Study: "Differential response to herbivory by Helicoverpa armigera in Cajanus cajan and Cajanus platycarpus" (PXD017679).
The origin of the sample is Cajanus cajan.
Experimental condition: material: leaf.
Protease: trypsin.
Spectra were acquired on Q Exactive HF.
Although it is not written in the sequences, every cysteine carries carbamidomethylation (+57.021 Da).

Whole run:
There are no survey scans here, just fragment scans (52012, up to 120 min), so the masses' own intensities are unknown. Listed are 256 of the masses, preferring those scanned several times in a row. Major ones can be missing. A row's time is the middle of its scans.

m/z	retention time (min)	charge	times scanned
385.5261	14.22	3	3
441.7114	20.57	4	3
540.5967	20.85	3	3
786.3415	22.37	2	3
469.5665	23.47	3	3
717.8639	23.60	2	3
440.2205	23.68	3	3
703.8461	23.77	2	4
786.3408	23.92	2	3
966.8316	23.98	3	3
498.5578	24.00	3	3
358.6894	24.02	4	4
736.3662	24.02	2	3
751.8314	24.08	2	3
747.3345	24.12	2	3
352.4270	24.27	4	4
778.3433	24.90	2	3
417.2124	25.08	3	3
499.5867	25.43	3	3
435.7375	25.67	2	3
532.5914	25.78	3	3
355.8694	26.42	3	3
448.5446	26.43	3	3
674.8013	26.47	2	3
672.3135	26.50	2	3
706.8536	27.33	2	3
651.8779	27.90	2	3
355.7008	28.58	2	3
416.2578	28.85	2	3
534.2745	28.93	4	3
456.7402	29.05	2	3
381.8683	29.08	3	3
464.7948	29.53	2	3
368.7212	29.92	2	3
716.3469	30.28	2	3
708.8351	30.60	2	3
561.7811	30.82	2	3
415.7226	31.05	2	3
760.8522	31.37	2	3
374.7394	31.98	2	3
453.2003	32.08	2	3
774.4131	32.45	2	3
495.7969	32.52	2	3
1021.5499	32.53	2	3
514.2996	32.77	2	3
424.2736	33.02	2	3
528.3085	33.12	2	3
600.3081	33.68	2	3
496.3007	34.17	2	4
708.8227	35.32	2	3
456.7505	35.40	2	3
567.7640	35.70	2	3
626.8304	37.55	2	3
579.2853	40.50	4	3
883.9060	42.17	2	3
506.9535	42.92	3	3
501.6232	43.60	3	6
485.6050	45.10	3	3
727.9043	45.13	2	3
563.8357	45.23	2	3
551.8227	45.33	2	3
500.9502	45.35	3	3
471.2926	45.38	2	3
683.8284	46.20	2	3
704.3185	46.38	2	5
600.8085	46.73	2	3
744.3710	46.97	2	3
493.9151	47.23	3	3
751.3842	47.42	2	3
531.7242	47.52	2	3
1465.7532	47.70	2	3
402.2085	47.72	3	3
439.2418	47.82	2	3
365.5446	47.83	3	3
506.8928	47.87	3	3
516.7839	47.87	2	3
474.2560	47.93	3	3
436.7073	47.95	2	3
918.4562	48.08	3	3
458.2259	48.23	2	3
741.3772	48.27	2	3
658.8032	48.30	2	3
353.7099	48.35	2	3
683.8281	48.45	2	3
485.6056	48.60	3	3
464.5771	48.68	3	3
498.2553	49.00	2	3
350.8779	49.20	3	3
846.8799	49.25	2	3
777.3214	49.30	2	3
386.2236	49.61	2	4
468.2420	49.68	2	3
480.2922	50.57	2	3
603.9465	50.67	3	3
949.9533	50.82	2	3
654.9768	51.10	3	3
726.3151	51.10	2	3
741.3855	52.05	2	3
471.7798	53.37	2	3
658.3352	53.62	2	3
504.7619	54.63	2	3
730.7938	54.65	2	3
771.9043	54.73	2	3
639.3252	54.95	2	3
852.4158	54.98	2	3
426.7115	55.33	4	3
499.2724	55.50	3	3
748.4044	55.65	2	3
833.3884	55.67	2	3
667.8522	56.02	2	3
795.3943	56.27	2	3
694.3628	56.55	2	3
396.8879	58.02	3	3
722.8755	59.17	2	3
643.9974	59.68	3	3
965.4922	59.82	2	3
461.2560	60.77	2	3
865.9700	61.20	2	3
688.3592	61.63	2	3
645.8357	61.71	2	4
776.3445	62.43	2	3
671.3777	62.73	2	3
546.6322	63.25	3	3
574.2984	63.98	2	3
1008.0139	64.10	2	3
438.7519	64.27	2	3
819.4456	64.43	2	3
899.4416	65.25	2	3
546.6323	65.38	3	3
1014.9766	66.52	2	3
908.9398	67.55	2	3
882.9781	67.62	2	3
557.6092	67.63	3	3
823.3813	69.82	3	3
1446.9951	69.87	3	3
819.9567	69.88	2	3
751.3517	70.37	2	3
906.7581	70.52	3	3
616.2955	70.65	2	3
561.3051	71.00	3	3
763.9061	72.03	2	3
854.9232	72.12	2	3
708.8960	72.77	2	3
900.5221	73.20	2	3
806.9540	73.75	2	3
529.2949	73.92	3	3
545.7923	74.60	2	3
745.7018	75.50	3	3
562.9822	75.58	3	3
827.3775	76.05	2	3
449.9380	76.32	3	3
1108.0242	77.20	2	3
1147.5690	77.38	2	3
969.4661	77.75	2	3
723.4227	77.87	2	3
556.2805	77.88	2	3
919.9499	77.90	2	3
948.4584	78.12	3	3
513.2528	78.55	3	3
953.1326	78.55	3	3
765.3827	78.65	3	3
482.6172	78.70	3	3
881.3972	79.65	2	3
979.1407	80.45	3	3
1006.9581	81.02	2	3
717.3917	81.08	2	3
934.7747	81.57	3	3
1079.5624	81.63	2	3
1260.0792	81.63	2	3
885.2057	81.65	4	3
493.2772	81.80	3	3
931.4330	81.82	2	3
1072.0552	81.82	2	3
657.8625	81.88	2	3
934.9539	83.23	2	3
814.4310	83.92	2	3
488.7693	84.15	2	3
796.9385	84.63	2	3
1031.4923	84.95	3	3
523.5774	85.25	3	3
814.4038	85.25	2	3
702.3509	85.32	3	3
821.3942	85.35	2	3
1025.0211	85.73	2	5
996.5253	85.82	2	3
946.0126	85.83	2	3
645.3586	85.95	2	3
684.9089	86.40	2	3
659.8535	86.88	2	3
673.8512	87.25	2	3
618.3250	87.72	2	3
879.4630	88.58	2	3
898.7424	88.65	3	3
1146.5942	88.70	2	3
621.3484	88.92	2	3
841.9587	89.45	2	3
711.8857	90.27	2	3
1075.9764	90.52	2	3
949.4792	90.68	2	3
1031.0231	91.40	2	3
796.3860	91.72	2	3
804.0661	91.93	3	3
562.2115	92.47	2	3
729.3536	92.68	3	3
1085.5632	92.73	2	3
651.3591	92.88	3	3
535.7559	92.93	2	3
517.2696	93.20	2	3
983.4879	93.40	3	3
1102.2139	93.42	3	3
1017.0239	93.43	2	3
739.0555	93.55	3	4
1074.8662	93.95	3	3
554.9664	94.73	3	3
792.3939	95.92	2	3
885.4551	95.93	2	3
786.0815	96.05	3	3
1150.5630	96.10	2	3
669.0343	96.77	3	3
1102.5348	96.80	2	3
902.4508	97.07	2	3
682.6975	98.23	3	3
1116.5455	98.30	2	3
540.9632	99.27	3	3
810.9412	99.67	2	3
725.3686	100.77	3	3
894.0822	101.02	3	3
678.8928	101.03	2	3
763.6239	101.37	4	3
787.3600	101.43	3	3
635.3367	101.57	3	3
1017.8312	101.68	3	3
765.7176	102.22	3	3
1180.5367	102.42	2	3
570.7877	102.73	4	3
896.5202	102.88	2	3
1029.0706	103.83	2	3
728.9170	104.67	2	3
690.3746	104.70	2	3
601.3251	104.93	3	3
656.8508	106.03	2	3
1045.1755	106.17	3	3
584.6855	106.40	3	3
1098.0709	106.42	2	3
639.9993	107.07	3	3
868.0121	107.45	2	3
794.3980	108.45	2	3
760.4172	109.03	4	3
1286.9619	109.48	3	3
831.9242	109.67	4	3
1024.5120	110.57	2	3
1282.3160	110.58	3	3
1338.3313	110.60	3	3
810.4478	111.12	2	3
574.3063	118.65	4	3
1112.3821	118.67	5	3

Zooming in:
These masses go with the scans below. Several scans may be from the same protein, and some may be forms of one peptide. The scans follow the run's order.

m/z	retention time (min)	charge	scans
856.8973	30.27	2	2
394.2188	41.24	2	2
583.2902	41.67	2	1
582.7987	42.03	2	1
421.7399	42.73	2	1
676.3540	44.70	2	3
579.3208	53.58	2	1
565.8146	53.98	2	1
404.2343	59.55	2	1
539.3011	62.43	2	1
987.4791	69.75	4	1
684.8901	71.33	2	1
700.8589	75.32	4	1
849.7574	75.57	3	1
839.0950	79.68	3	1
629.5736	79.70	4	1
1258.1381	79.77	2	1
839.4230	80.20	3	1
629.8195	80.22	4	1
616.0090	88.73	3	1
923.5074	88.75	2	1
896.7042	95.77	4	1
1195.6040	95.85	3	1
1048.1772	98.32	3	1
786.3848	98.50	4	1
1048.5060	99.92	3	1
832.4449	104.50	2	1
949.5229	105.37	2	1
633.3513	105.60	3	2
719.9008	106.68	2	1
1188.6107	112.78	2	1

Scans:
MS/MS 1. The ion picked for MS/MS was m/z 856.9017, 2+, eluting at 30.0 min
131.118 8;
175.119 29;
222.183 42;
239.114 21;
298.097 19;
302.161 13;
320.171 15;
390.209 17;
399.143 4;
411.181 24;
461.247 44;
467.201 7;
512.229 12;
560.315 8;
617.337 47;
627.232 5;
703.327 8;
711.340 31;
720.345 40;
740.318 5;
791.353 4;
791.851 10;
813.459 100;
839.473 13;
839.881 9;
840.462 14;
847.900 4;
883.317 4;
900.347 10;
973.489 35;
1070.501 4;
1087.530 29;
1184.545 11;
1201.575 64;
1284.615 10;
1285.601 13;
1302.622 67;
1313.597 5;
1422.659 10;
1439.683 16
Fragment annotation: 175.12 -> y1 +R | 390.21 -> y3 +SQ | 461.25 -> y4 +A | 560.32 -> y5 +V | 617.34 -> y6 +G | 813.46 -> y8 +PV | 973.49 -> y9 +C | 1087.53 -> y10 +N | 1201.58 -> y11 +N | 1302.62 -> y12 +T | 1439.68 -> y13 +H | 720.35 -> y13++ | 411.18 -> b3 +ICH | 512.23 -> b4 +T | 740.32 -> b6 +NN | 900.35 -> b7 +C | 1070.50 -> y10-NH3 | 1184.55 -> y11-NH3 | 1284.62 -> y12-H2O | 1285.60 -> y12-NH3 | 1422.66 -> y13-NH3 | 711.34 -> y13-H2O++ | 791.35 -> y14-H2O++ | 791.85 -> y14-NH3++ | 883.32 -> b7-NH3 | 847.90 -> p-H2O++ | 239.11 -> internal HT | 298.10 -> internal CH | 399.14 -> internal CHT | 467.20 -> internal HTNN
Peptide: ICHTNNCPVGVASQR
Confidence in the match: 0.99
Next best: -

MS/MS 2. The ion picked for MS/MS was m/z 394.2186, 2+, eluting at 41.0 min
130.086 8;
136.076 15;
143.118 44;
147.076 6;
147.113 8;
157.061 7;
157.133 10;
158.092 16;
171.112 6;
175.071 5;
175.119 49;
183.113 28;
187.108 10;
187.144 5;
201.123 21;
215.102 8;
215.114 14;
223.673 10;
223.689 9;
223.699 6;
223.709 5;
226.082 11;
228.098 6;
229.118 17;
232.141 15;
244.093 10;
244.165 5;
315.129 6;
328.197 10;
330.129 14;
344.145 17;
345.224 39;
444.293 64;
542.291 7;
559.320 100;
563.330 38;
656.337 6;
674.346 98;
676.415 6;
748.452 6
Fragment annotation: 175.12 -> y1 +R | 232.14 -> y2 +G | 345.22 -> y3 +I | 444.29 -> y4 +V | 559.32 -> y5 +D | 674.35 -> y6 +D | 229.12 -> b2 +LD | 344.15 -> b3 +D | 158.09 -> y1-NH3 | 215.11 -> y2-NH3 | 328.20 -> y3-NH3 | 542.29 -> y5-NH3 | 656.34 -> y6-H2O | 201.12 -> a2 | 143.12 -> internal IG-CO | 171.11 -> internal IG | 187.11 -> internal DV-CO | 215.10 -> internal DV | 330.13 -> internal DDV
Peptide: LDDVIGR
Confidence in the match: 0.99
Next best: -

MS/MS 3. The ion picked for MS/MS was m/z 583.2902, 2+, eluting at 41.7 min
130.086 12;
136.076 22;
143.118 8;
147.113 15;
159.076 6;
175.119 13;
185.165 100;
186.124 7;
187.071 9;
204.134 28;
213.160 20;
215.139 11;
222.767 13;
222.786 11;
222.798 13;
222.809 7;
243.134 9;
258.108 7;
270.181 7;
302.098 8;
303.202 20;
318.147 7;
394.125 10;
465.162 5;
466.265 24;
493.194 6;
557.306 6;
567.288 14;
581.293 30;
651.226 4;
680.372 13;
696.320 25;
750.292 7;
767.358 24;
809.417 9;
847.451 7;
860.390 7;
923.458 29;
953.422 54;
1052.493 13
Fragment annotation: 147.11 -> y1 +K | 204.13 -> y2 +G | 303.20 -> y3 +V | 466.27 -> y4 +Y | 581.29 -> y5 +D | 696.32 -> y6 +N(deam) | 767.36 -> y7 +A | 953.42 -> y9 +GE | 1052.49 -> y10 +V | 213.16 -> b2 +LV | 270.18 -> b3 +G | 130.09 -> y1-NH3 | 186.12 -> y2-H2O | 185.17 -> a2 | 159.08 -> internal GE-CO | 187.07 -> internal GE | 258.11 -> internal GEA | 302.10 -> internal AN(deam)D | 394.13 -> internal N(deam)DY | 465.16 -> internal AN(deam)DY | 493.19 -> internal N(deam)DYV | 136.08 -> Imm-Y
Peptide: LVGEAN(deam)DYVGK
Confidence in the match: 0.99
Next best: -

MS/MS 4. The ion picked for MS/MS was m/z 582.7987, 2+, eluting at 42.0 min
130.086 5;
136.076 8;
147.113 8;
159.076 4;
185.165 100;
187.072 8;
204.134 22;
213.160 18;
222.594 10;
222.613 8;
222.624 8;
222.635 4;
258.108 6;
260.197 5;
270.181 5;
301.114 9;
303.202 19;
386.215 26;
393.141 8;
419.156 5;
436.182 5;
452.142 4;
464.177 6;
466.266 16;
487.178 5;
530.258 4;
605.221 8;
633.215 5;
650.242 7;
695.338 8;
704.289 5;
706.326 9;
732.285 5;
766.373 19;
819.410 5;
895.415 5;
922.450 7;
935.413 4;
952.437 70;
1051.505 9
Compared with scan 3, the neutral mass is about 0.98 Da lighter. Recurring here: scan 3's b2, b3, y1, y2, y3 and y4. Shifted by that mass: that scan's y6 to 695.34, y7 to 766.37, y9 to 952.44, y10 to 1051.51.
Fragment annotation: 147.11 -> y1 +K | 204.13 -> y2 +G | 303.20 -> y3 +V | 466.27 -> y4 +Y | 695.34 -> y6 +ND | 766.37 -> y7 +A | 895.42 -> y8 +E | 952.44 -> y9 +G | 1051.51 -> y10 +V | 213.16 -> b2 +LV | 270.18 -> b3 +G | 130.09 -> y1-NH3 | 935.41 -> y9-NH3 | 185.17 -> a2 | 159.08 -> internal GE-CO | 187.07 -> internal GE | 258.11 -> internal GEA | 301.11 -> internal AND | 393.14 -> internal NDY | 464.18 -> internal ANDY | 136.08 -> Imm-Y
Peptide: LVGEANDYVGK
Confidence in the match: 0.99
Next best: -

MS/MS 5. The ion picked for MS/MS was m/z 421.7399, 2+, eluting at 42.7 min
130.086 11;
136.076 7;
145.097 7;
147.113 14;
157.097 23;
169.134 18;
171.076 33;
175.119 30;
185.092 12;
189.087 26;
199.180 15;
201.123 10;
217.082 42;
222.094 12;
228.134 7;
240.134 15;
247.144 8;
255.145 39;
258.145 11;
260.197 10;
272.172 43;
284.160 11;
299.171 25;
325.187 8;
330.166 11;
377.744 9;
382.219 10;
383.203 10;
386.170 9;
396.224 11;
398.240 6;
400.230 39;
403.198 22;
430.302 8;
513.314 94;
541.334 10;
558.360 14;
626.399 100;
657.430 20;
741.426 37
Fragment annotation: 175.12 -> y1 +R | 272.17 -> y2 +P | 400.23 -> y3 +Q | 513.31 -> y4 +L | 626.40 -> y5 +L | 741.43 -> y6 +D | 217.08 -> b2 +TD | 330.17 -> b3 +L | 255.15 -> y2-NH3 | 382.22 -> y3-H2O | 383.20 -> y3-NH3 | 189.09 -> a2
Peptide: TDLLQPR
Confidence in the match: 0.99
Next best: -

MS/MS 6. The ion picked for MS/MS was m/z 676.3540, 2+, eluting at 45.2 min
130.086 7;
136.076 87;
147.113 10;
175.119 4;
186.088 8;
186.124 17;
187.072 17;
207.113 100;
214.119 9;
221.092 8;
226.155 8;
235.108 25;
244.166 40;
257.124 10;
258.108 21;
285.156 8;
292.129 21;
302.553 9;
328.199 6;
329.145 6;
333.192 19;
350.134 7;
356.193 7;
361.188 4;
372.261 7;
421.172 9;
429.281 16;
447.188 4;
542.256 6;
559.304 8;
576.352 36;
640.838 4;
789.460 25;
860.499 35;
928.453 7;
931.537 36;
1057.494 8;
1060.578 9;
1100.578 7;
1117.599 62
Fragment annotation: none made
Peptide: not identified

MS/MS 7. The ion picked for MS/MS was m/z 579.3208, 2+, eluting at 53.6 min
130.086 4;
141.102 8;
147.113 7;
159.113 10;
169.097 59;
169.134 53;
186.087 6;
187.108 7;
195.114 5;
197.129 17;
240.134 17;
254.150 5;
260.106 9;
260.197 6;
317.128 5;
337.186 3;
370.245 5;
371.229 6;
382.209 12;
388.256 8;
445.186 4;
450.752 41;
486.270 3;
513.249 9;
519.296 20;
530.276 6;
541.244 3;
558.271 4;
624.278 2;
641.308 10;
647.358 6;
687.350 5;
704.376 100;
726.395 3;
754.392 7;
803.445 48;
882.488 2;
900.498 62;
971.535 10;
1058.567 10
Fragment annotation: 147.11 -> y1 +K | 260.20 -> y2 +L | 388.26 -> y3 +Q | 519.30 -> y4 +M | 647.36 -> y5 +Q | 704.38 -> y6 +G | 803.45 -> y7 +V | 900.50 -> y8 +P | 450.75 -> y8++ | 971.54 -> y9 +A | 486.27 -> y9++ | 1058.57 -> y10 +S | 187.11 -> b2 +VS | 130.09 -> y1-NH3 | 370.25 -> y3-H2O | 371.23 -> y3-NH3 | 687.35 -> y6-NH3 | 169.10 -> b2-H2O | 240.13 -> b3-H2O | 337.19 -> b4-H2O | 159.11 -> a2 | 169.13 -> internal PV-CO | 186.09 -> internal GQ | 197.13 -> internal PV | 254.15 -> internal PVG | 260.11 -> internal QM | 317.13 -> internal GQM | 382.21 -> internal PVGQ | 445.19 -> internal GQMQ | 513.25 -> internal PVGQM | 641.31 -> internal PVGQMQ
Peptide: VSAPVGQMQLK
Confidence in the match: 0.99
Next best: -

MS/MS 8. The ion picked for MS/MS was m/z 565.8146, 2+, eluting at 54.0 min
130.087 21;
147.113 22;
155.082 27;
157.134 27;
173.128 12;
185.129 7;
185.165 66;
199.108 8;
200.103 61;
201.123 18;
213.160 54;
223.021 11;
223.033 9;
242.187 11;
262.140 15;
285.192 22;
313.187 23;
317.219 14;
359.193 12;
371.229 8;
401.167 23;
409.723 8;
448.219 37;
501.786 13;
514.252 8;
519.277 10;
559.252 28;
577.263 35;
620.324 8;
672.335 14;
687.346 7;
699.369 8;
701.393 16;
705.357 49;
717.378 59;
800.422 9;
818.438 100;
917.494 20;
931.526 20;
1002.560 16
Fragment annotation: 147.11 -> y1 +K | 262.14 -> y2 +D | 448.22 -> y3 +W | 577.26 -> y4 +E | 705.36 -> y5 +K | 818.44 -> y6 +L | 409.72 -> y6++ | 931.53 -> y7 +I | 1002.56 -> y8 +A | 501.79 -> y8++ | 200.10 -> b3 +GAA | 313.19 -> b4 +I | 130.09 -> y1-NH3 | 559.25 -> y4-H2O | 687.35 -> y5-H2O | 285.19 -> a4 | 157.13 -> internal AI-CO | 185.13 -> internal AI | 242.19 -> internal LK | 371.23 -> internal LKE
Peptide: GAAILKEWDK
Confidence in the match: 0.99
Next best: -
Probable second peptide in the scan: VLVTPTSDLGK/2 at m/z 565.33, with 213.16 -> b2 | 317.22 -> y3 | 519.28 -> y5 | 620.32 -> y6 | 717.38 -> y7 | 917.49 -> y9

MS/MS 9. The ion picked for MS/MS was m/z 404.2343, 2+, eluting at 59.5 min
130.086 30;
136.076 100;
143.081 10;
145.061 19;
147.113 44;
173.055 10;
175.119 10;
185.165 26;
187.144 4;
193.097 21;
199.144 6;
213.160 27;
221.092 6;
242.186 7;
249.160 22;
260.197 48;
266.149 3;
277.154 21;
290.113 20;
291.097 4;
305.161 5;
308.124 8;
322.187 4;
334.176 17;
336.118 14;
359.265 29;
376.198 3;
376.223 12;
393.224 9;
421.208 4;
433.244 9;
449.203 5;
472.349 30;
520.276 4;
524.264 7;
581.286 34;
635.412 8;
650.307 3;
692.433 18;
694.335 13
Fragment annotation: 147.11 -> y1 +K | 260.20 -> y2 +L | 359.27 -> y3 +V | 472.35 -> y4 +L | 221.09 -> b2 +YG | 336.12 -> b3 +D | 449.20 -> b4 +L | 130.09 -> y1-NH3 | 242.19 -> y2-H2O | 193.10 -> a2 | 308.12 -> a3 | 421.21 -> a4 | 145.06 -> internal GD-CO | 173.06 -> internal GD | 185.17 -> internal LV-CO | 213.16 -> internal LV | 136.08 -> Imm-Y
Peptide: YGDLVLK
Confidence in the match: 0.75
Next best: something else, 0.25

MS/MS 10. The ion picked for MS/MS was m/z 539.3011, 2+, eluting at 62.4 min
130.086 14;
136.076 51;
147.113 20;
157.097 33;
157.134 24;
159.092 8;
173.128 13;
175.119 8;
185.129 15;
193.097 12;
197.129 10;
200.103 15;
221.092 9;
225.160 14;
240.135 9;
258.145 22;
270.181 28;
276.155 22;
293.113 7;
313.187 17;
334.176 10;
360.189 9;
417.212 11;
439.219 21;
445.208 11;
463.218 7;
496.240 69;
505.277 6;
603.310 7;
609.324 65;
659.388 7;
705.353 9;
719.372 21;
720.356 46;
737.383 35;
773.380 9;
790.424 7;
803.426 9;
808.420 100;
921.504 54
Fragment annotation: 147.11 -> y1 +K | 276.16 -> y2 +E | 439.22 -> y3 +Y | 496.24 -> y4 +G | 609.32 -> y5 +L | 737.38 -> y6 +Q | 808.42 -> y7 +A | 921.50 -> y8 +L | 157.10 -> b2 +GV | 270.18 -> b3 +L | 130.09 -> y1-NH3 | 258.15 -> y2-H2O | 719.37 -> y6-H2O | 720.36 -> y6-NH3 | 360.19 -> y6-H2O++ | 157.13 -> internal LA-CO | 185.13 -> internal LA | 193.10 -> internal GY-CO | 200.10 -> internal AQ | 221.09 -> internal GY | 293.11 -> internal YE | 313.19 -> internal LAQ | 334.18 -> internal LGY | 463.22 -> internal LGYE | 136.08 -> Imm-Y
Peptide: GVLAQLGYEK
Confidence in the match: 0.99
Next best: -

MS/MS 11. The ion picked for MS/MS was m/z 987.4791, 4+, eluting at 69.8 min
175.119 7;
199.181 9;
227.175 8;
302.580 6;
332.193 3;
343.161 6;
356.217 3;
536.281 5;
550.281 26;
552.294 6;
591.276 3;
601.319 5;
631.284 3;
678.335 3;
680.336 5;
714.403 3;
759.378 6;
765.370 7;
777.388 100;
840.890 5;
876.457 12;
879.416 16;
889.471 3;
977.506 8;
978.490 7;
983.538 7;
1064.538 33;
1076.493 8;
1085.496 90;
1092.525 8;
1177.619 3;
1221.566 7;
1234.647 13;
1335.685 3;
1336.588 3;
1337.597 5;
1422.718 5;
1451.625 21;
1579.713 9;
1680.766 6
Fragment annotation: none made
Peptide: no peptide assigned

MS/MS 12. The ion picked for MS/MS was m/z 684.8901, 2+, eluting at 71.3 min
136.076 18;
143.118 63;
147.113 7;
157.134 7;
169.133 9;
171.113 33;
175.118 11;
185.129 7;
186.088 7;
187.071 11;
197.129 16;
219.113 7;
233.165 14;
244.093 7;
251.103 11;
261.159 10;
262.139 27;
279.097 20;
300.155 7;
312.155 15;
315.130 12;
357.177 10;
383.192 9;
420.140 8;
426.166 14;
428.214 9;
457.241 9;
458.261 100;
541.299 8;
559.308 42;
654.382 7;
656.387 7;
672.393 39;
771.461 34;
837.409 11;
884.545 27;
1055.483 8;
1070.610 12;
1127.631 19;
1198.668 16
Fragment annotation: 147.11 -> y1 +K | 262.14 -> y2 +D | 458.26 -> y4 +PV | 559.31 -> y5 +T | 672.39 -> y6 +I | 771.46 -> y7 +V | 884.55 -> y8 +L | 1070.61 -> y10 +GE | 1127.63 -> y11 +G | 1198.67 -> y12 +A | 171.11 -> b2 +GI | 541.30 -> y5-H2O | 654.38 -> y6-H2O | 143.12 -> a2 | 157.13 -> internal IA-CO | 169.13 -> internal PV-CO | 185.13 -> internal IA | 186.09 -> internal AGG | 187.07 -> internal GE | 197.13 -> internal PV | 244.09 -> internal GGE | 300.16 -> internal GEL | 312.16 -> internal PVD | 315.13 -> internal AGGE | 357.18 -> internal GGEL
Peptide: GIAGGELVITPVDK
Confidence in the match: 0.99
Next best: -

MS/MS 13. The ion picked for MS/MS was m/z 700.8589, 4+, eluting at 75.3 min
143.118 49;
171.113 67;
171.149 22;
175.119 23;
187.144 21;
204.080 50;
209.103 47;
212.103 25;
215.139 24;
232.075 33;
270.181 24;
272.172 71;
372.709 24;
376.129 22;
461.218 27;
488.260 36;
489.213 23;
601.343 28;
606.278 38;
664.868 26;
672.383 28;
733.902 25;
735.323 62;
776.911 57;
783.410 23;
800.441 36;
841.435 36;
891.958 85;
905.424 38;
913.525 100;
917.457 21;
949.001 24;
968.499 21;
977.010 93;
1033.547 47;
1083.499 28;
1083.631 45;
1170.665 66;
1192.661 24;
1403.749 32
Fragment annotation: 175.12 -> y1 +R | 372.71 -> y6++ | 664.87 -> y11++ | 776.91 -> y13++ +SH | 841.44 -> y14++ +E | 891.96 -> y15++ +T | 977.01 -> y17++ +GL | 1033.55 -> y18++ +L | 209.10 -> b2 +HA | 606.28 -> b6 | 735.32 -> b7 +E | 905.42 -> b9 +LG | 968.50 -> y17-NH3++ | 212.10 -> internal GGP
Peptide: HAGGPWELGLTESHQTLIENGLRER
Confidence in the match: 0.90
Next best: -

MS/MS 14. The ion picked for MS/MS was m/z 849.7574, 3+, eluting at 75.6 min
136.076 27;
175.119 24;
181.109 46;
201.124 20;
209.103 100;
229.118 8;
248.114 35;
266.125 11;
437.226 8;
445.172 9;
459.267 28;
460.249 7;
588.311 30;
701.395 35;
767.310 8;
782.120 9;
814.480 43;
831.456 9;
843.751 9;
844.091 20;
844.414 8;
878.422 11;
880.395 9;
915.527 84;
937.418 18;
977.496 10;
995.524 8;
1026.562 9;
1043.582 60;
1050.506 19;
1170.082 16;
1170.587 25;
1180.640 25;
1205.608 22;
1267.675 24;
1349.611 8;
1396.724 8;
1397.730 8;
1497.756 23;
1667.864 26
Fragment annotation: 175.12 -> y1 +R | 459.27 -> y4 +NGL | 588.31 -> y5 +E | 701.40 -> y6 +I | 814.48 -> y7 +L | 915.53 -> y8 +T | 1043.58 -> y9 +Q | 1180.64 -> y10 +H | 1267.68 -> y11 +S | 1396.72 -> y12 +E | 1497.76 -> y13 +T | 1667.86 -> y15 +GL | 1170.08 -> y21++ | 1205.61 -> y22++ +A | 209.10 -> b2 +HA | 266.13 -> b3 +G | 767.31 -> b7 | 880.40 -> b8 +L | 937.42 -> b9 +G | 1050.51 -> b10 +L | 1026.56 -> y9-NH3 | 248.11 -> b3-H2O | 1349.61 -> b13-H2O | 181.11 -> a2 | 843.75 -> p-H2O+++ | 844.09 -> p-NH3+++ | 445.17 -> internal PW(diox)E | 1170.59 -> y21++ iso1 | 1397.73 -> y12 iso1
Peptide: HAGGPW(diox)ELGLTESHQTLIENGLR
Confidence in the match: 0.85
Next best: something else, 0.15

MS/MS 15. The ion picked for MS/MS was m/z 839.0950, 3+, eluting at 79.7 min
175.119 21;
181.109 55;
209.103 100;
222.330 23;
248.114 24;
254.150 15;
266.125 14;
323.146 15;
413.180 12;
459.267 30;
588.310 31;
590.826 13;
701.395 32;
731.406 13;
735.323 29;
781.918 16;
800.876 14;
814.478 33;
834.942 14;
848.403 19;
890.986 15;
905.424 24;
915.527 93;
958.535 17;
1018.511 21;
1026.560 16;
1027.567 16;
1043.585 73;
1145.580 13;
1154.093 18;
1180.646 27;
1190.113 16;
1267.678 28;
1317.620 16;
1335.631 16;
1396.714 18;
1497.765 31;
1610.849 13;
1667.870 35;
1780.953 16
Relative to scan 14, this peptide measures about 31.99 Da lighter. The peaks in common include scan 14's y7, y8, y9, y10, y11, y12, y13 and y15. Shifted by that mass, divided by the ion's charge: scan 14's b7 to 735.32, b8 to 848.40, b9 to 905.42, b10 to 1018.51, y21++ to 1154.09.
Fragment annotation: 175.12 -> y1 +R | 459.27 -> y4 +NGL | 588.31 -> y5 +E | 701.40 -> y6 +I | 814.48 -> y7 +L | 915.53 -> y8 +T | 1043.59 -> y9 +Q | 1180.65 -> y10 +H | 590.83 -> y10++ | 1267.68 -> y11 +S | 1396.71 -> y12 +E | 1497.77 -> y13 +T | 1610.85 -> y14 +L | 1667.87 -> y15 +G | 1780.95 -> y16 +L | 890.99 -> y16++ | 1154.09 -> y21++ | 209.10 -> b2 +HA | 266.13 -> b3 +G | 323.15 -> b4 +G | 735.32 -> b7 +PWE | 848.40 -> b8 +L | 905.42 -> b9 +G | 1018.51 -> b10 +L | 1335.63 -> b13 +TES | 800.88 -> b15++ +HQ | 1026.56 -> y9-NH3 | 1145.58 -> y21-NH3++ | 248.11 -> b3-H2O | 1317.62 -> b13-H2O | 181.11 -> a2 | 413.18 -> internal PWE | 1027.57 -> y9-NH3 iso1
Peptide: HAGGPWELGLTESHQTLIENGLR
Confidence in the match: 0.99
Next best: -

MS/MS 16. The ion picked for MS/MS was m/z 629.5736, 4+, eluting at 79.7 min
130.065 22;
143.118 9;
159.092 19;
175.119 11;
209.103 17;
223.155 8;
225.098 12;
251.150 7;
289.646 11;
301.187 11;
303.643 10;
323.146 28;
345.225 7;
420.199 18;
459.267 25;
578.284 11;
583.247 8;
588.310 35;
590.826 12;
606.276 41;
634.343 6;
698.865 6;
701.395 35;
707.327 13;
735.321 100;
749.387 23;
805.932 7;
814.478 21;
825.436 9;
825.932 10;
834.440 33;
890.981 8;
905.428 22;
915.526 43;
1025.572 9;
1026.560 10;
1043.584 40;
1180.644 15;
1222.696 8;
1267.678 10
Same neutral mass as scan 15, in a different charge state and at about the same time. The peaks in common include scan 15's y6, y7, y8, y9, y10, y10++, y11 and y16++.
Fragment annotation: 175.12 -> y1 +R | 345.23 -> y3 +GL | 459.27 -> y4 +N | 588.31 -> y5 +E | 701.40 -> y6 +I | 814.48 -> y7 +L | 915.53 -> y8 +T | 1043.58 -> y9 +Q | 1180.64 -> y10 +H | 590.83 -> y10++ | 1267.68 -> y11 +S | 634.34 -> y11++ | 698.87 -> y12++ +E | 749.39 -> y13++ +T | 805.93 -> y14++ +L | 834.44 -> y15++ +G | 890.98 -> y16++ +L | 209.10 -> b2 +HA | 323.15 -> b4 +GG | 420.20 -> b5 +P | 606.28 -> b6 +W | 303.64 -> b6++ | 735.32 -> b7 +E | 905.43 -> b9 +LG | 1025.57 -> y9-H2O | 1026.56 -> y9-NH3 | 825.44 -> y15-H2O++ | 825.93 -> y15-NH3++ | 578.28 -> a6 | 707.33 -> a7 | 225.10 -> internal SH | 159.09 -> Imm-W
Peptide: HAGGPWELGLTESHQTLIENGLR
Confidence in the match: 0.99
Next best: -

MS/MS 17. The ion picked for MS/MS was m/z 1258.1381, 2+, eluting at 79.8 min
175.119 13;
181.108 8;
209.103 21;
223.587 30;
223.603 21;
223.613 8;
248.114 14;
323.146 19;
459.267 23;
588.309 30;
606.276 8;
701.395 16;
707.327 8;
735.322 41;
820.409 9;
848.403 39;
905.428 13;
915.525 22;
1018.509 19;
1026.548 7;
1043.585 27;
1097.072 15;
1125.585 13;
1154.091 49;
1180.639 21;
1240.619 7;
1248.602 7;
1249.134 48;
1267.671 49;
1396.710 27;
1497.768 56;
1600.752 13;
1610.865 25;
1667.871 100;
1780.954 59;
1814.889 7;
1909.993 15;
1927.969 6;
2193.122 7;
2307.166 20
Same neutral mass as scan 15, in a different charge state and at about the same time. Recurring here: scan 15's y10, y11, y12, y13, y14, y15, y16 and y21++.
Fragment annotation: 175.12 -> y1 +R | 459.27 -> y4 +NGL | 588.31 -> y5 +E | 701.40 -> y6 +I | 915.53 -> y8 +TL | 1043.59 -> y9 +Q | 1180.64 -> y10 +H | 1267.67 -> y11 +S | 1396.71 -> y12 +E | 1497.77 -> y13 +T | 1610.87 -> y14 +L | 1667.87 -> y15 +G | 1780.95 -> y16 +L | 1909.99 -> y17 +E | 2193.12 -> y19 +PW | 1097.07 -> y19++ | 1125.59 -> y20++ +G | 2307.17 -> y21 +G | 1154.09 -> y21++ | 209.10 -> b2 +HA | 323.15 -> b4 +GG | 606.28 -> b6 +PW | 735.32 -> b7 +E | 848.40 -> b8 +L | 905.43 -> b9 +G | 1018.51 -> b10 +L | 1248.60 -> b12 +TE | 1600.75 -> b15 +SHQ | 1814.89 -> b17 +TL | 1927.97 -> b18 +I | 1026.55 -> y9-NH3 | 248.11 -> b3-H2O | 181.11 -> a2 | 707.33 -> a7 | 820.41 -> a8 | 1249.13 -> p-H2O++
Peptide: HAGGPWELGLTESHQTLIENGLR
Confidence in the match: 0.99
Next best: -

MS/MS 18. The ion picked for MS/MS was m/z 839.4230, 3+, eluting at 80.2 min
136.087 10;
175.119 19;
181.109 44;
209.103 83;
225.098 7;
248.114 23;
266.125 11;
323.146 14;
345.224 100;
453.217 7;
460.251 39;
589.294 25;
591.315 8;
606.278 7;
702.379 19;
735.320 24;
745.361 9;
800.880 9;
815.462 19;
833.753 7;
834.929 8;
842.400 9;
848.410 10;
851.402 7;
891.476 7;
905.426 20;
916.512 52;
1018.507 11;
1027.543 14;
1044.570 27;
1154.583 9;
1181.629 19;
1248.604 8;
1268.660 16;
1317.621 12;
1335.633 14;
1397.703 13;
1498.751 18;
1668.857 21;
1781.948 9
Compared with scan 16, the neutral mass is about 0.98 Da heavier. Shared peaks include that scan's b2, b4, b6, b7, b9, y1 and y3. Shifted by that mass: scan 16's y4 to 460.25, y5 to 589.29, y6 to 702.38, y7 to 815.46, y8 to 916.51.
Fragment annotation: 175.12 -> y1 +R | 345.22 -> y3 +GL | 460.25 -> y4 +N(deam) | 589.29 -> y5 +E | 702.38 -> y6 +I | 815.46 -> y7 +L | 916.51 -> y8 +T | 1044.57 -> y9 +Q | 1181.63 -> y10 +H | 591.32 -> y10++ | 1268.66 -> y11 +S | 1397.70 -> y12 +E | 1498.75 -> y13 +T | 1668.86 -> y15 +GL | 834.93 -> y15++ | 1781.95 -> y16 +L | 891.48 -> y16++ | 1154.58 -> y21++ | 209.10 -> b2 +HA | 266.13 -> b3 +G | 323.15 -> b4 +G | 606.28 -> b6 +PW | 735.32 -> b7 +E | 848.41 -> b8 +L | 905.43 -> b9 +G | 453.22 -> b9++ | 1018.51 -> b10 +L | 1248.60 -> b12 +TE | 1335.63 -> b13 +S | 800.88 -> b15++ +HQ | 851.40 -> b16++ +T | 1027.54 -> y9-NH3 | 248.11 -> b3-H2O | 1317.62 -> b13-H2O | 842.40 -> b16-H2O++ | 181.11 -> a2 | 833.75 -> p-NH3+++ | 225.10 -> internal SH
Peptide: HAGGPWELGLTESHQTLIEN(deam)GLR
Confidence in the match: 0.99
Next best: -

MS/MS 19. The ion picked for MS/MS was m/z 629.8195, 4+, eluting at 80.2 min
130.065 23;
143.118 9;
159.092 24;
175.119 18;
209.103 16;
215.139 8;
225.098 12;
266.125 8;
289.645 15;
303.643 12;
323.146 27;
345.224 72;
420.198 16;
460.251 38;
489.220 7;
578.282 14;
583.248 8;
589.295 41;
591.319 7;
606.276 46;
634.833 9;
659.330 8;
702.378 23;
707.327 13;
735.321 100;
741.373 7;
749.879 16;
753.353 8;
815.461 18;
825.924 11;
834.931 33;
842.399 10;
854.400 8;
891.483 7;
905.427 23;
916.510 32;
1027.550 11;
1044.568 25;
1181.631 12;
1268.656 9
The same neutral mass as scan 18, in a different charge state and at about the same time. The peaks in common include that scan's y6, y7, y8, y9, y10, y10++, y11 and y15++.
Fragment annotation: 175.12 -> y1 +R | 345.22 -> y3 +GL | 460.25 -> y4 +N(deam) | 589.30 -> y5 +E | 702.38 -> y6 +I | 815.46 -> y7 +L | 916.51 -> y8 +T | 1044.57 -> y9 +Q | 1181.63 -> y10 +H | 591.32 -> y10++ | 1268.66 -> y11 +S | 634.83 -> y11++ | 749.88 -> y13++ +TE | 834.93 -> y15++ +GL | 209.10 -> b2 +HA | 266.13 -> b3 +G | 323.15 -> b4 +G | 420.20 -> b5 +P | 606.28 -> b6 +W | 303.64 -> b6++ | 735.32 -> b7 +E | 905.43 -> b9 +LG | 1027.55 -> y9-NH3 | 825.92 -> y15-H2O++ | 842.40 -> b16-H2O++ | 578.28 -> a6 | 707.33 -> a7 | 215.14 -> internal LT | 225.10 -> internal SH | 159.09 -> Imm-W
Peptide: HAGGPWELGLTESHQTLIEN(deam)GLR
Confidence in the match: 0.99
Next best: -

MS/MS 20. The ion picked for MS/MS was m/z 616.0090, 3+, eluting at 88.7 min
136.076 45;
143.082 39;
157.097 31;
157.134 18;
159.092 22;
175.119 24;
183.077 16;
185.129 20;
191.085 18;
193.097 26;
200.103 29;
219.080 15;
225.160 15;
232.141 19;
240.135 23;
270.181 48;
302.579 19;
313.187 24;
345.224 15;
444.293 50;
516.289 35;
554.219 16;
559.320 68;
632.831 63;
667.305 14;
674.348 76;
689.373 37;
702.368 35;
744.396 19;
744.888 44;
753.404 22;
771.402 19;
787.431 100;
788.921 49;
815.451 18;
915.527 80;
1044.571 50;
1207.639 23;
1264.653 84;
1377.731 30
Compared with scan 10, this peptide measures about 768.42 Da heavier. Shared peaks include that scan's b2 and b3. Moved by the same mass: scan 10's y1 to 915.53 (y8 here), y2 to 1044.57 (y9 here), y3 to 1207.64 (y10 here), y4 to 1264.65 (y11 here), y5 to 1377.73 (y12 here).
Fragment annotation: 175.12 -> y1 +R | 232.14 -> y2 +G | 345.22 -> y3 +I | 444.29 -> y4 +V | 559.32 -> y5 +D | 674.35 -> y6 +D | 787.43 -> y7 +L | 915.53 -> y8 +K | 1044.57 -> y9 +E | 1207.64 -> y10 +Y | 1264.65 -> y11 +G | 632.83 -> y11++ | 1377.73 -> y12 +L | 689.37 -> y12++ | 753.40 -> y13++ +Q | 788.92 -> y14++ +A | 157.10 -> b2 +GV | 270.18 -> b3 +L | 744.40 -> y13-H2O++ | 744.89 -> y13-NH3++ | 157.13 -> internal LA-CO | 185.13 -> internal LA | 200.10 -> internal AQ | 313.19 -> internal LAQ | 136.08 -> Imm-Y
Peptide: GVLAQLGYEKLDDVIGR
Confidence in the match: 0.99
Next best: -
Probable second peptide in the scan: HETADINTFLWGVANR/3 at m/z 615.31, with 516.29 -> y5 | 554.22 -> b5 | 667.31 -> b6 | 702.37 -> y6 | 815.45 -> y7

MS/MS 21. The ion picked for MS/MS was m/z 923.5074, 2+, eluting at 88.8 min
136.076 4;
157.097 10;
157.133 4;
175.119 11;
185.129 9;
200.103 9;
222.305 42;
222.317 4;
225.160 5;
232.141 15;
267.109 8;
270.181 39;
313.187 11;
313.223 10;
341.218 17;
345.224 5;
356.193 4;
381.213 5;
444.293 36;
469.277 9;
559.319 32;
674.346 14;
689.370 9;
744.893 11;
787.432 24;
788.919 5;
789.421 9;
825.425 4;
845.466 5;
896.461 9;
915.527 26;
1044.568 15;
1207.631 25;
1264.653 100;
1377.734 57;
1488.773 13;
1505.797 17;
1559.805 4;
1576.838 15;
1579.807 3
The same neutral mass as scan 20, at another charge and at about the same time. The peaks in common include scan 20's y7, y8, y9, y10, y11, y12, y12++ and y14++.
Fragment annotation: 175.12 -> y1 +R | 232.14 -> y2 +G | 345.22 -> y3 +I | 444.29 -> y4 +V | 559.32 -> y5 +D | 674.35 -> y6 +D | 787.43 -> y7 +L | 915.53 -> y8 +K | 1044.57 -> y9 +E | 1207.63 -> y10 +Y | 1264.65 -> y11 +G | 1377.73 -> y12 +L | 689.37 -> y12++ | 1505.80 -> y13 +Q | 1576.84 -> y14 +A | 788.92 -> y14++ | 845.47 -> y15++ +L | 157.10 -> b2 +GV | 270.18 -> b3 +L | 341.22 -> b4 +A | 469.28 -> b5 +Q | 1488.77 -> y13-NH3 | 744.89 -> y13-NH3++ | 1559.81 -> y14-NH3 | 313.22 -> a4 | 157.13 -> internal LA-CO | 185.13 -> internal LA | 200.10 -> internal AQ | 313.19 -> internal LAQ | 136.08 -> Imm-Y | 789.42 -> y14++ iso1
Peptide: GVLAQLGYEKLDDVIGR
Confidence in the match: 0.99
Next best: -

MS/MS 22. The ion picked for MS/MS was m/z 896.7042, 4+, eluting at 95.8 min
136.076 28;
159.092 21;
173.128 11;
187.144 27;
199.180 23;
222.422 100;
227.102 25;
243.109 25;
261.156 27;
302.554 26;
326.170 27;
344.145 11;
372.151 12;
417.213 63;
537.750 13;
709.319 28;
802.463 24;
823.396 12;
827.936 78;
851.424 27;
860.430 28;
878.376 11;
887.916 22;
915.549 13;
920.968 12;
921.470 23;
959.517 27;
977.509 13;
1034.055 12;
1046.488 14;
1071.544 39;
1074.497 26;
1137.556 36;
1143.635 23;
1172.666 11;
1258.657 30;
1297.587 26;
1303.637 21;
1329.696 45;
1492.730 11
Fragment annotation: 261.16 -> y2 +NK | 959.52 -> y8 | 1143.64 -> y10 +AI | 1258.66 -> y11 +D | 1329.70 -> y12 +A | 827.94 -> y15++ +PEV | 920.97 -> y17++ +AD | 977.51 -> y18++ +L | 1034.06 -> y19++ +L | 243.11 -> b2 +NQ | 372.15 -> b3 +E | 878.38 -> b8 | 1074.50 -> b10 +PV | 537.75 -> b10++ | 709.32 -> b13++ +LDD | 1303.64 -> b25-H2O++ | 227.10 -> internal EP | 326.17 -> internal PEV | 344.15 -> internal LDD | 921.47 -> y17++ iso1
Peptide: NQEPHTNGPVLDDVLLADPEVADAIENEKVVNK isolated at M+1
Confidence in the match: 0.90
Next best: -

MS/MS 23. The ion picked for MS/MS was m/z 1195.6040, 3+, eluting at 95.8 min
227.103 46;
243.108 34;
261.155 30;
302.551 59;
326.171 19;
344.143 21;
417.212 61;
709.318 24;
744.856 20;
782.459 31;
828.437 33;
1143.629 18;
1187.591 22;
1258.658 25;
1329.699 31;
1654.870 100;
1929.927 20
Fragment annotation: 261.16 -> y2 +NK | 1143.63 -> y10 | 1258.66 -> y11 +D | 1329.70 -> y12 +A | 1654.87 -> y15 +PEV | 243.11 -> b2 +NQ | 709.32 -> b13++ | 227.10 -> internal EP | 326.17 -> internal PEV | 344.14 -> internal LDD
Peptide: NQEPHTNGPVLDDVLLADPEVADAIENEKVVNK isolated at M+2
Confidence in the match: 0.90
Next best: -

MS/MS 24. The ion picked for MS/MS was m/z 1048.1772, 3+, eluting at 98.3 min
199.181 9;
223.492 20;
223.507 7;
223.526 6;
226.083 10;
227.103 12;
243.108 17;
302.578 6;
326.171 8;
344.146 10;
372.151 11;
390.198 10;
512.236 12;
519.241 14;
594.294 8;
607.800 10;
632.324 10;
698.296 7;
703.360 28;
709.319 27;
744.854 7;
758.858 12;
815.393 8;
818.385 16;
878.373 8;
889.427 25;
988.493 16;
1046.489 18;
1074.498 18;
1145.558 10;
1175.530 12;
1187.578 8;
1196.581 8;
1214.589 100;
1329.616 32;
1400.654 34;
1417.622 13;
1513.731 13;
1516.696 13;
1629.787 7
Fragment annotation: 390.20 -> y3 +NEK | 519.24 -> y4 +E | 632.32 -> y5 +I | 703.36 -> y6 +A | 818.39 -> y7 +D | 889.43 -> y8 +A | 988.49 -> y9 +V | 1214.59 -> y11 +PE | 607.80 -> y11++ | 1329.62 -> y12 +D | 1400.65 -> y13 +A | 1513.73 -> y14 +L | 243.11 -> b2 +NQ | 372.15 -> b3 +E | 878.37 -> b8 | 1074.50 -> b10 +PV | 1187.58 -> b11 +L | 594.29 -> b11++ | 1417.62 -> b13 +DD | 709.32 -> b13++ | 1516.70 -> b14 +V | 758.86 -> b14++ | 1629.79 -> b15 +L | 815.39 -> b15++ | 1196.58 -> y11-H2O | 226.08 -> b2-NH3 | 227.10 -> internal EP | 326.17 -> internal PEV | 344.15 -> internal LDD | 512.24 -> internal PEVAD
Peptide: NQEPHTNGPVLDDVLLADPEVADAIENEK
Confidence in the match: 0.99
Next best: -

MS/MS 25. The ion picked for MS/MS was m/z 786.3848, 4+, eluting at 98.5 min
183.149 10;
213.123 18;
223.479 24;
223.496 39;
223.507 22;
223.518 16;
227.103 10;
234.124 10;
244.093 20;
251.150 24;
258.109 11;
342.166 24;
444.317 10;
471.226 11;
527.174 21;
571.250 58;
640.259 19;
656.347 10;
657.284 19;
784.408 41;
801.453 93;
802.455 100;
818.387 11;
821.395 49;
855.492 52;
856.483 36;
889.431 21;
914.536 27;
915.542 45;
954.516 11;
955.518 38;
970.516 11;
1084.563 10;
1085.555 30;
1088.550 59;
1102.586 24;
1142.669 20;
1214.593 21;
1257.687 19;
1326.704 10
The same neutral mass as scan 24, at another charge and at about the same time. Recurring here: that scan's y7, y8 and y11.
Fragment annotation: 818.39 -> y7 | 889.43 -> y8 +A | 1214.59 -> y11 +PEV | 1084.56 -> y20++
Peptide: NQEPHTNGPVLDDVLLADPEVADAIENEK
Confidence in the match: 0.60
Next best: something else, 0.40

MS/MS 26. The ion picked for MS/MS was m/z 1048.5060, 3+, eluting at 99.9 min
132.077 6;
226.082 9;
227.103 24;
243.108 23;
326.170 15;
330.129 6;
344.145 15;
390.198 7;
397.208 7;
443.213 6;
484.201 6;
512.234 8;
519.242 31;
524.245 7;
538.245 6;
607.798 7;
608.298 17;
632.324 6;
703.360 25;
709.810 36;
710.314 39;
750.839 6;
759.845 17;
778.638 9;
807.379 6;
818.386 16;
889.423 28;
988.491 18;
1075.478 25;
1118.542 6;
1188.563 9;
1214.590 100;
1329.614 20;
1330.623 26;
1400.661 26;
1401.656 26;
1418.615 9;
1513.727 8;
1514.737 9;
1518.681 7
Compared with scan 24, the neutral mass is about 0.99 Da heavier. The peaks in common include that scan's y7, y8, y9, y11, y11++, y12, y13 and y14. Shifted by that mass, divided by the ion's charge: scan 24's b10 to 1075.48, b11 to 1188.56, b13 to 1418.62, b13++ to 709.81.
Fragment annotation: 390.20 -> y3 +NEK | 519.24 -> y4 +E | 632.32 -> y5 +I | 703.36 -> y6 +A | 818.39 -> y7 +D | 889.42 -> y8 +A | 988.49 -> y9 +V | 1214.59 -> y11 +PE | 607.80 -> y11++ | 1329.61 -> y12 +D | 1400.66 -> y13 +A | 1513.73 -> y14 +L | 243.11 -> b2 +NQ | 1075.48 -> b10 | 538.25 -> b10++ | 1188.56 -> b11 +L | 1418.62 -> b13 +DD | 709.81 -> b13++ | 226.08 -> b2-NH3 | 750.84 -> b14-NH3++ | 807.38 -> b15-NH3++ | 227.10 -> internal EP | 326.17 -> internal PEV | 330.13 -> internal DDV | 344.15 -> internal LDD | 397.21 -> internal LADP | 443.21 -> internal VLDD | 512.23 -> internal PEVAD | 710.31 -> b13++ iso1 | 1330.62 -> y12 iso1 | 1401.66 -> y13 iso1 | 1514.74 -> y14 iso1
Peptide: NQEPHTN(deam)GPVLDDVLLADPEVADAIENEK
Confidence in the match: 0.95
Next best: -

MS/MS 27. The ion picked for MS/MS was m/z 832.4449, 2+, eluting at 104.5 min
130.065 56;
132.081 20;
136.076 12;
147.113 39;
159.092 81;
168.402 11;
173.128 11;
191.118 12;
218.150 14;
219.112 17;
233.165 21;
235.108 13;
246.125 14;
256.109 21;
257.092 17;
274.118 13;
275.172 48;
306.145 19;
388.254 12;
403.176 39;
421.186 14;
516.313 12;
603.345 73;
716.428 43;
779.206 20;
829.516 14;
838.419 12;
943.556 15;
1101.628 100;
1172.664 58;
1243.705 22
Fragment annotation: none made
Peptide: no peptide assigned

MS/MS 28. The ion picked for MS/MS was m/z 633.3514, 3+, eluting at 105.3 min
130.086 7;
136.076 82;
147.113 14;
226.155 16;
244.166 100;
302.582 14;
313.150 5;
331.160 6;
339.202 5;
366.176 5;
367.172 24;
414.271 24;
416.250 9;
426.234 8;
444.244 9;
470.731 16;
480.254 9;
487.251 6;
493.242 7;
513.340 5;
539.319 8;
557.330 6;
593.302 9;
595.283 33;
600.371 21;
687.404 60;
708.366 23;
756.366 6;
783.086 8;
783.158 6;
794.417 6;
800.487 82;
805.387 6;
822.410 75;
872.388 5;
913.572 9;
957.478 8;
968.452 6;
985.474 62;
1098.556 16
Fragment annotation: 147.11 -> y1 +K | 244.17 -> y2 +P | 414.27 -> y4 +GL | 513.34 -> y5 +V | 600.37 -> y6 +S | 687.40 -> y7 +S | 800.49 -> y8 +L | 913.57 -> y9 +I | 367.17 -> b3 +TQH | 480.25 -> b4 +L | 595.28 -> b5 +D | 708.37 -> b6 +L | 822.41 -> b7 +N | 985.47 -> b8 +Y | 493.24 -> b8++ | 1098.56 -> b9 +I | 130.09 -> y1-NH3 | 226.16 -> y2-H2O | 805.39 -> b7-NH3 | 968.45 -> b8-NH3 | 794.42 -> a7 | 957.48 -> a8 | 331.16 -> internal SSVG | 366.18 -> internal HLD | 136.08 -> Imm-Y
Peptide: TQHLDLNYILSSVGLPK
Confidence in the match: 0.99
Next best: -

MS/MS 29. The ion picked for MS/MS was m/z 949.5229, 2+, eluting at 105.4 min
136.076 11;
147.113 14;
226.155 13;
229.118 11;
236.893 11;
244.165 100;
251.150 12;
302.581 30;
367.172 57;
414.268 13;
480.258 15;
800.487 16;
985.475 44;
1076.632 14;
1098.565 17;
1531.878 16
Same neutral mass as scan 28, in a different charge state and at about the same time. Recurring here: scan 28's b3, b4, b8, b9, y1, y2, y4 and y8.
Fragment annotation: 147.11 -> y1 +K | 244.17 -> y2 +P | 414.27 -> y4 +GL | 800.49 -> y8 | 1076.63 -> y10 +YI | 1531.88 -> y14 | 367.17 -> b3 +TQH | 480.26 -> b4 +L | 985.48 -> b8 | 1098.57 -> b9 +I | 226.16 -> y2-H2O | 229.12 -> internal LD | 251.15 -> internal HL | 136.08 -> Imm-Y
Peptide: TQHLDLNYILSSVGLPK
Confidence in the match: 0.99
Next best: -

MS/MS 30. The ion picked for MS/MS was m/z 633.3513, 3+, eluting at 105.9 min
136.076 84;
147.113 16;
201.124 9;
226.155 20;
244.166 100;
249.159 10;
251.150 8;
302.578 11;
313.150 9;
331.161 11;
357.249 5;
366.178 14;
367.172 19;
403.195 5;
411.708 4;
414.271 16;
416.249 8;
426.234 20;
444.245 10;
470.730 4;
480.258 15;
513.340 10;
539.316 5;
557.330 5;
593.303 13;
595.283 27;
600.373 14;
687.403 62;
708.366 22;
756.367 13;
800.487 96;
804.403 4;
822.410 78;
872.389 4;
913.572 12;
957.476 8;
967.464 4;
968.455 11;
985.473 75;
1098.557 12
The same precursor as scan 28. Recurring here: that scan's y1, y2, y4, y5, y6, y7, y8 and y9.
Fragment annotation: 147.11 -> y1 +K | 244.17 -> y2 +P | 357.25 -> y3 +L | 414.27 -> y4 +G | 513.34 -> y5 +V | 600.37 -> y6 +S | 687.40 -> y7 +S | 800.49 -> y8 +L | 913.57 -> y9 +I | 367.17 -> b3 +TQH | 480.26 -> b4 +L | 595.28 -> b5 +D | 708.37 -> b6 +L | 822.41 -> b7 +N | 411.71 -> b7++ | 985.47 -> b8 +Y | 1098.56 -> b9 +I | 226.16 -> y2-H2O | 804.40 -> b7-H2O | 403.20 -> b7-NH3++ | 967.46 -> b8-H2O | 968.46 -> b8-NH3 | 957.48 -> a8 | 201.12 -> internal LS | 251.15 -> internal HL | 331.16 -> internal SSVG | 366.18 -> internal HLD | 136.08 -> Imm-Y
Peptide: TQHLDLNYILSSVGLPK
Confidence in the match: 0.99
Next best: -

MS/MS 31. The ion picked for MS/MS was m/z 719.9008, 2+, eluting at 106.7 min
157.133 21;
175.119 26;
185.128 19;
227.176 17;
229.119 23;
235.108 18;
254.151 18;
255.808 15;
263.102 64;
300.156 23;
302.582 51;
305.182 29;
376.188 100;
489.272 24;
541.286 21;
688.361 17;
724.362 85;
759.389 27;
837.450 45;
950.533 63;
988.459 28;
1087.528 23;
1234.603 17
Fragment annotation: 305.18 -> y3 +TGK | 724.36 -> y8 | 837.45 -> y9 +L | 950.53 -> y10 +I | 263.10 -> b2 +FD | 376.19 -> b3 +L | 489.27 -> b4 +I | 235.11 -> a2 | 227.18 -> internal LI | 229.12 -> internal DL
Peptide: FDLIILGASGFTGK
Confidence in the match: 0.90
Next best: -

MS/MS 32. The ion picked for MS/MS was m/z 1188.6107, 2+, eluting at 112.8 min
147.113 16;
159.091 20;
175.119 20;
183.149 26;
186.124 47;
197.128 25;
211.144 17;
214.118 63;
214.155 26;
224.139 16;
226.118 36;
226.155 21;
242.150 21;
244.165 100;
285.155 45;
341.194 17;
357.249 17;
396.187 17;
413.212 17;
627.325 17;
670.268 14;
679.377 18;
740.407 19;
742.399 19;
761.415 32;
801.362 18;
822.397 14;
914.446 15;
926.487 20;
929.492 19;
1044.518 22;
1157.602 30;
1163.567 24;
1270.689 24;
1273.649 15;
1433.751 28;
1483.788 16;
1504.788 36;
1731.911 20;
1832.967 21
Fragment annotation: 147.11 -> y1 +K | 244.17 -> y2 +P | 357.25 -> y3 +I | 929.49 -> y8 | 1044.52 -> y9 +D | 1157.60 -> y10 +L | 1270.69 -> y11 +I | 1433.75 -> y12 +Y | 1504.79 -> y13 +A | 1731.91 -> y16 +GGL | 1832.97 -> y17 +T | 214.12 -> b2 +NV | 285.16 -> b3 +A | 413.21 -> b5 +AG | 226.16 -> y2-H2O | 396.19 -> b5-NH3 | 186.12 -> a2 | 183.15 -> internal IP-CO | 211.14 -> internal IP | 242.15 -> internal VAA
Peptide: NVAAGMTGGLAYILDEDNTLIPK
Confidence in the match: 0.99
Next best: -

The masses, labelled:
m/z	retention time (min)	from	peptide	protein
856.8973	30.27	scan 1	ICHTNNCPVGVASQR	glutamate synthase (ferredoxin) (A0A151RUY7)
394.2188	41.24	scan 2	LDDVIGR	glutamate synthase (ferredoxin) (A0A151RUY7)
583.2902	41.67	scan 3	LVGEAN(deam)DYVGK	glutamate synthase (ferredoxin) (A0A151RUY7)
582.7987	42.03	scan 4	LVGEANDYVGK	glutamate synthase (ferredoxin) (A0A151RUY7)
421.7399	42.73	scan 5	TDLLQPR	glutamate synthase (ferredoxin) (A0A151RUY7)
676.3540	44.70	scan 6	unassigned	-
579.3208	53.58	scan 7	VSAPVGQMQLK	glutamate synthase (ferredoxin) (A0A151RUY7)
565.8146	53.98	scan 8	GAAILKEWDK	glutamate synthase (ferredoxin) (A0A151RUY7)
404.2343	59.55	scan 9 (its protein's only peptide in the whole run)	YGDLVLK (uncertain)	Retrovirus-related Pol polyprotein LINE-1 (A0A151RBH5), if the peptide is right (rests on one peptide)
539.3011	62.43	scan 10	GVLAQLGYEK	glutamate synthase (ferredoxin) (A0A151RUY7)
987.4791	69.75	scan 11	unassigned	-
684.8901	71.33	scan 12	GIAGGELVITPVDK	glutamate synthase (ferredoxin) (A0A151RUY7)
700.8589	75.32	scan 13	HAGGPWELGLTESHQTLIENGLRER	glutamate synthase (ferredoxin) (A0A151RUY7)
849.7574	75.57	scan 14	HAGGPW(diox)ELGLTESHQTLIENGLR	glutamate synthase (ferredoxin) (A0A151RUY7)
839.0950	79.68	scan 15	HAGGPWELGLTESHQTLIENGLR	glutamate synthase (ferredoxin) (A0A151RUY7)
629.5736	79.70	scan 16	HAGGPWELGLTESHQTLIENGLR	glutamate synthase (ferredoxin) (A0A151RUY7)
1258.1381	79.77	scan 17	HAGGPWELGLTESHQTLIENGLR	glutamate synthase (ferredoxin) (A0A151RUY7)
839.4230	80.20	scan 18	HAGGPWELGLTESHQTLIEN(deam)GLR	glutamate synthase (ferredoxin) (A0A151RUY7)
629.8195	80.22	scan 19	HAGGPWELGLTESHQTLIEN(deam)GLR	glutamate synthase (ferredoxin) (A0A151RUY7)
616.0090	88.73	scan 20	GVLAQLGYEKLDDVIGR	glutamate synthase (ferredoxin) (A0A151RUY7)
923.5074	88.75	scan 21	GVLAQLGYEKLDDVIGR	glutamate synthase (ferredoxin) (A0A151RUY7)
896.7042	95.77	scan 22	NQEPHTNGPVLDDVLLADPEVADAIENEKVVNK isolated at M+1	glutamate synthase (ferredoxin) (A0A151RUY7)
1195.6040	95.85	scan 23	NQEPHTNGPVLDDVLLADPEVADAIENEKVVNK isolated at M+2	glutamate synthase (ferredoxin) (A0A151RUY7)
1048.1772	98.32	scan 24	NQEPHTNGPVLDDVLLADPEVADAIENEK	glutamate synthase (ferredoxin) (A0A151RUY7)
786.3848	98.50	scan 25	NQEPHTNGPVLDDVLLADPEVADAIENEK (uncertain)	glutamate synthase (ferredoxin) (A0A151RUY7), if the peptide is right
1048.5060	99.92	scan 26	NQEPHTN(deam)GPVLDDVLLADPEVADAIENEK	glutamate synthase (ferredoxin) (A0A151RUY7)
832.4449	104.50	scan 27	unassigned	-
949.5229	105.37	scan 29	TQHLDLNYILSSVGLPK	glutamate synthase (ferredoxin) (A0A151RUY7)
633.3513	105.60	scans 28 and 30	TQHLDLNYILSSVGLPK	glutamate synthase (ferredoxin) (A0A151RUY7)
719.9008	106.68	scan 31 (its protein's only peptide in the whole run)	FDLIILGASGFTGK	Saccharopine dehydrogenase NADP binding domain-containing protein (A0A151TCD4) (rests on one peptide)
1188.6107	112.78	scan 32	NVAAGMTGGLAYILDEDNTLIPK	glutamate synthase (ferredoxin) (A0A151RUY7)

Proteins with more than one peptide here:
- Scans 1, 2, 3, 4, 5, 7, 8, 10, 12, 13, 14, 15, 16, 17, 18, 19, 20, 21, 22, 23, 24, 26, 28, 29, 30 and 32: 15 peptides of glutamate synthase (ferredoxin) (KK1_032080, A0A151RUY7). These scans cover residues 1170-1194, 1237-1251, 1278-1301, 1308-1324, 1332-1364, 1420-1444, 1514-1536, 1547-1557 and 1572-1581 of its 1617 residues. Scan 25 may belong here too.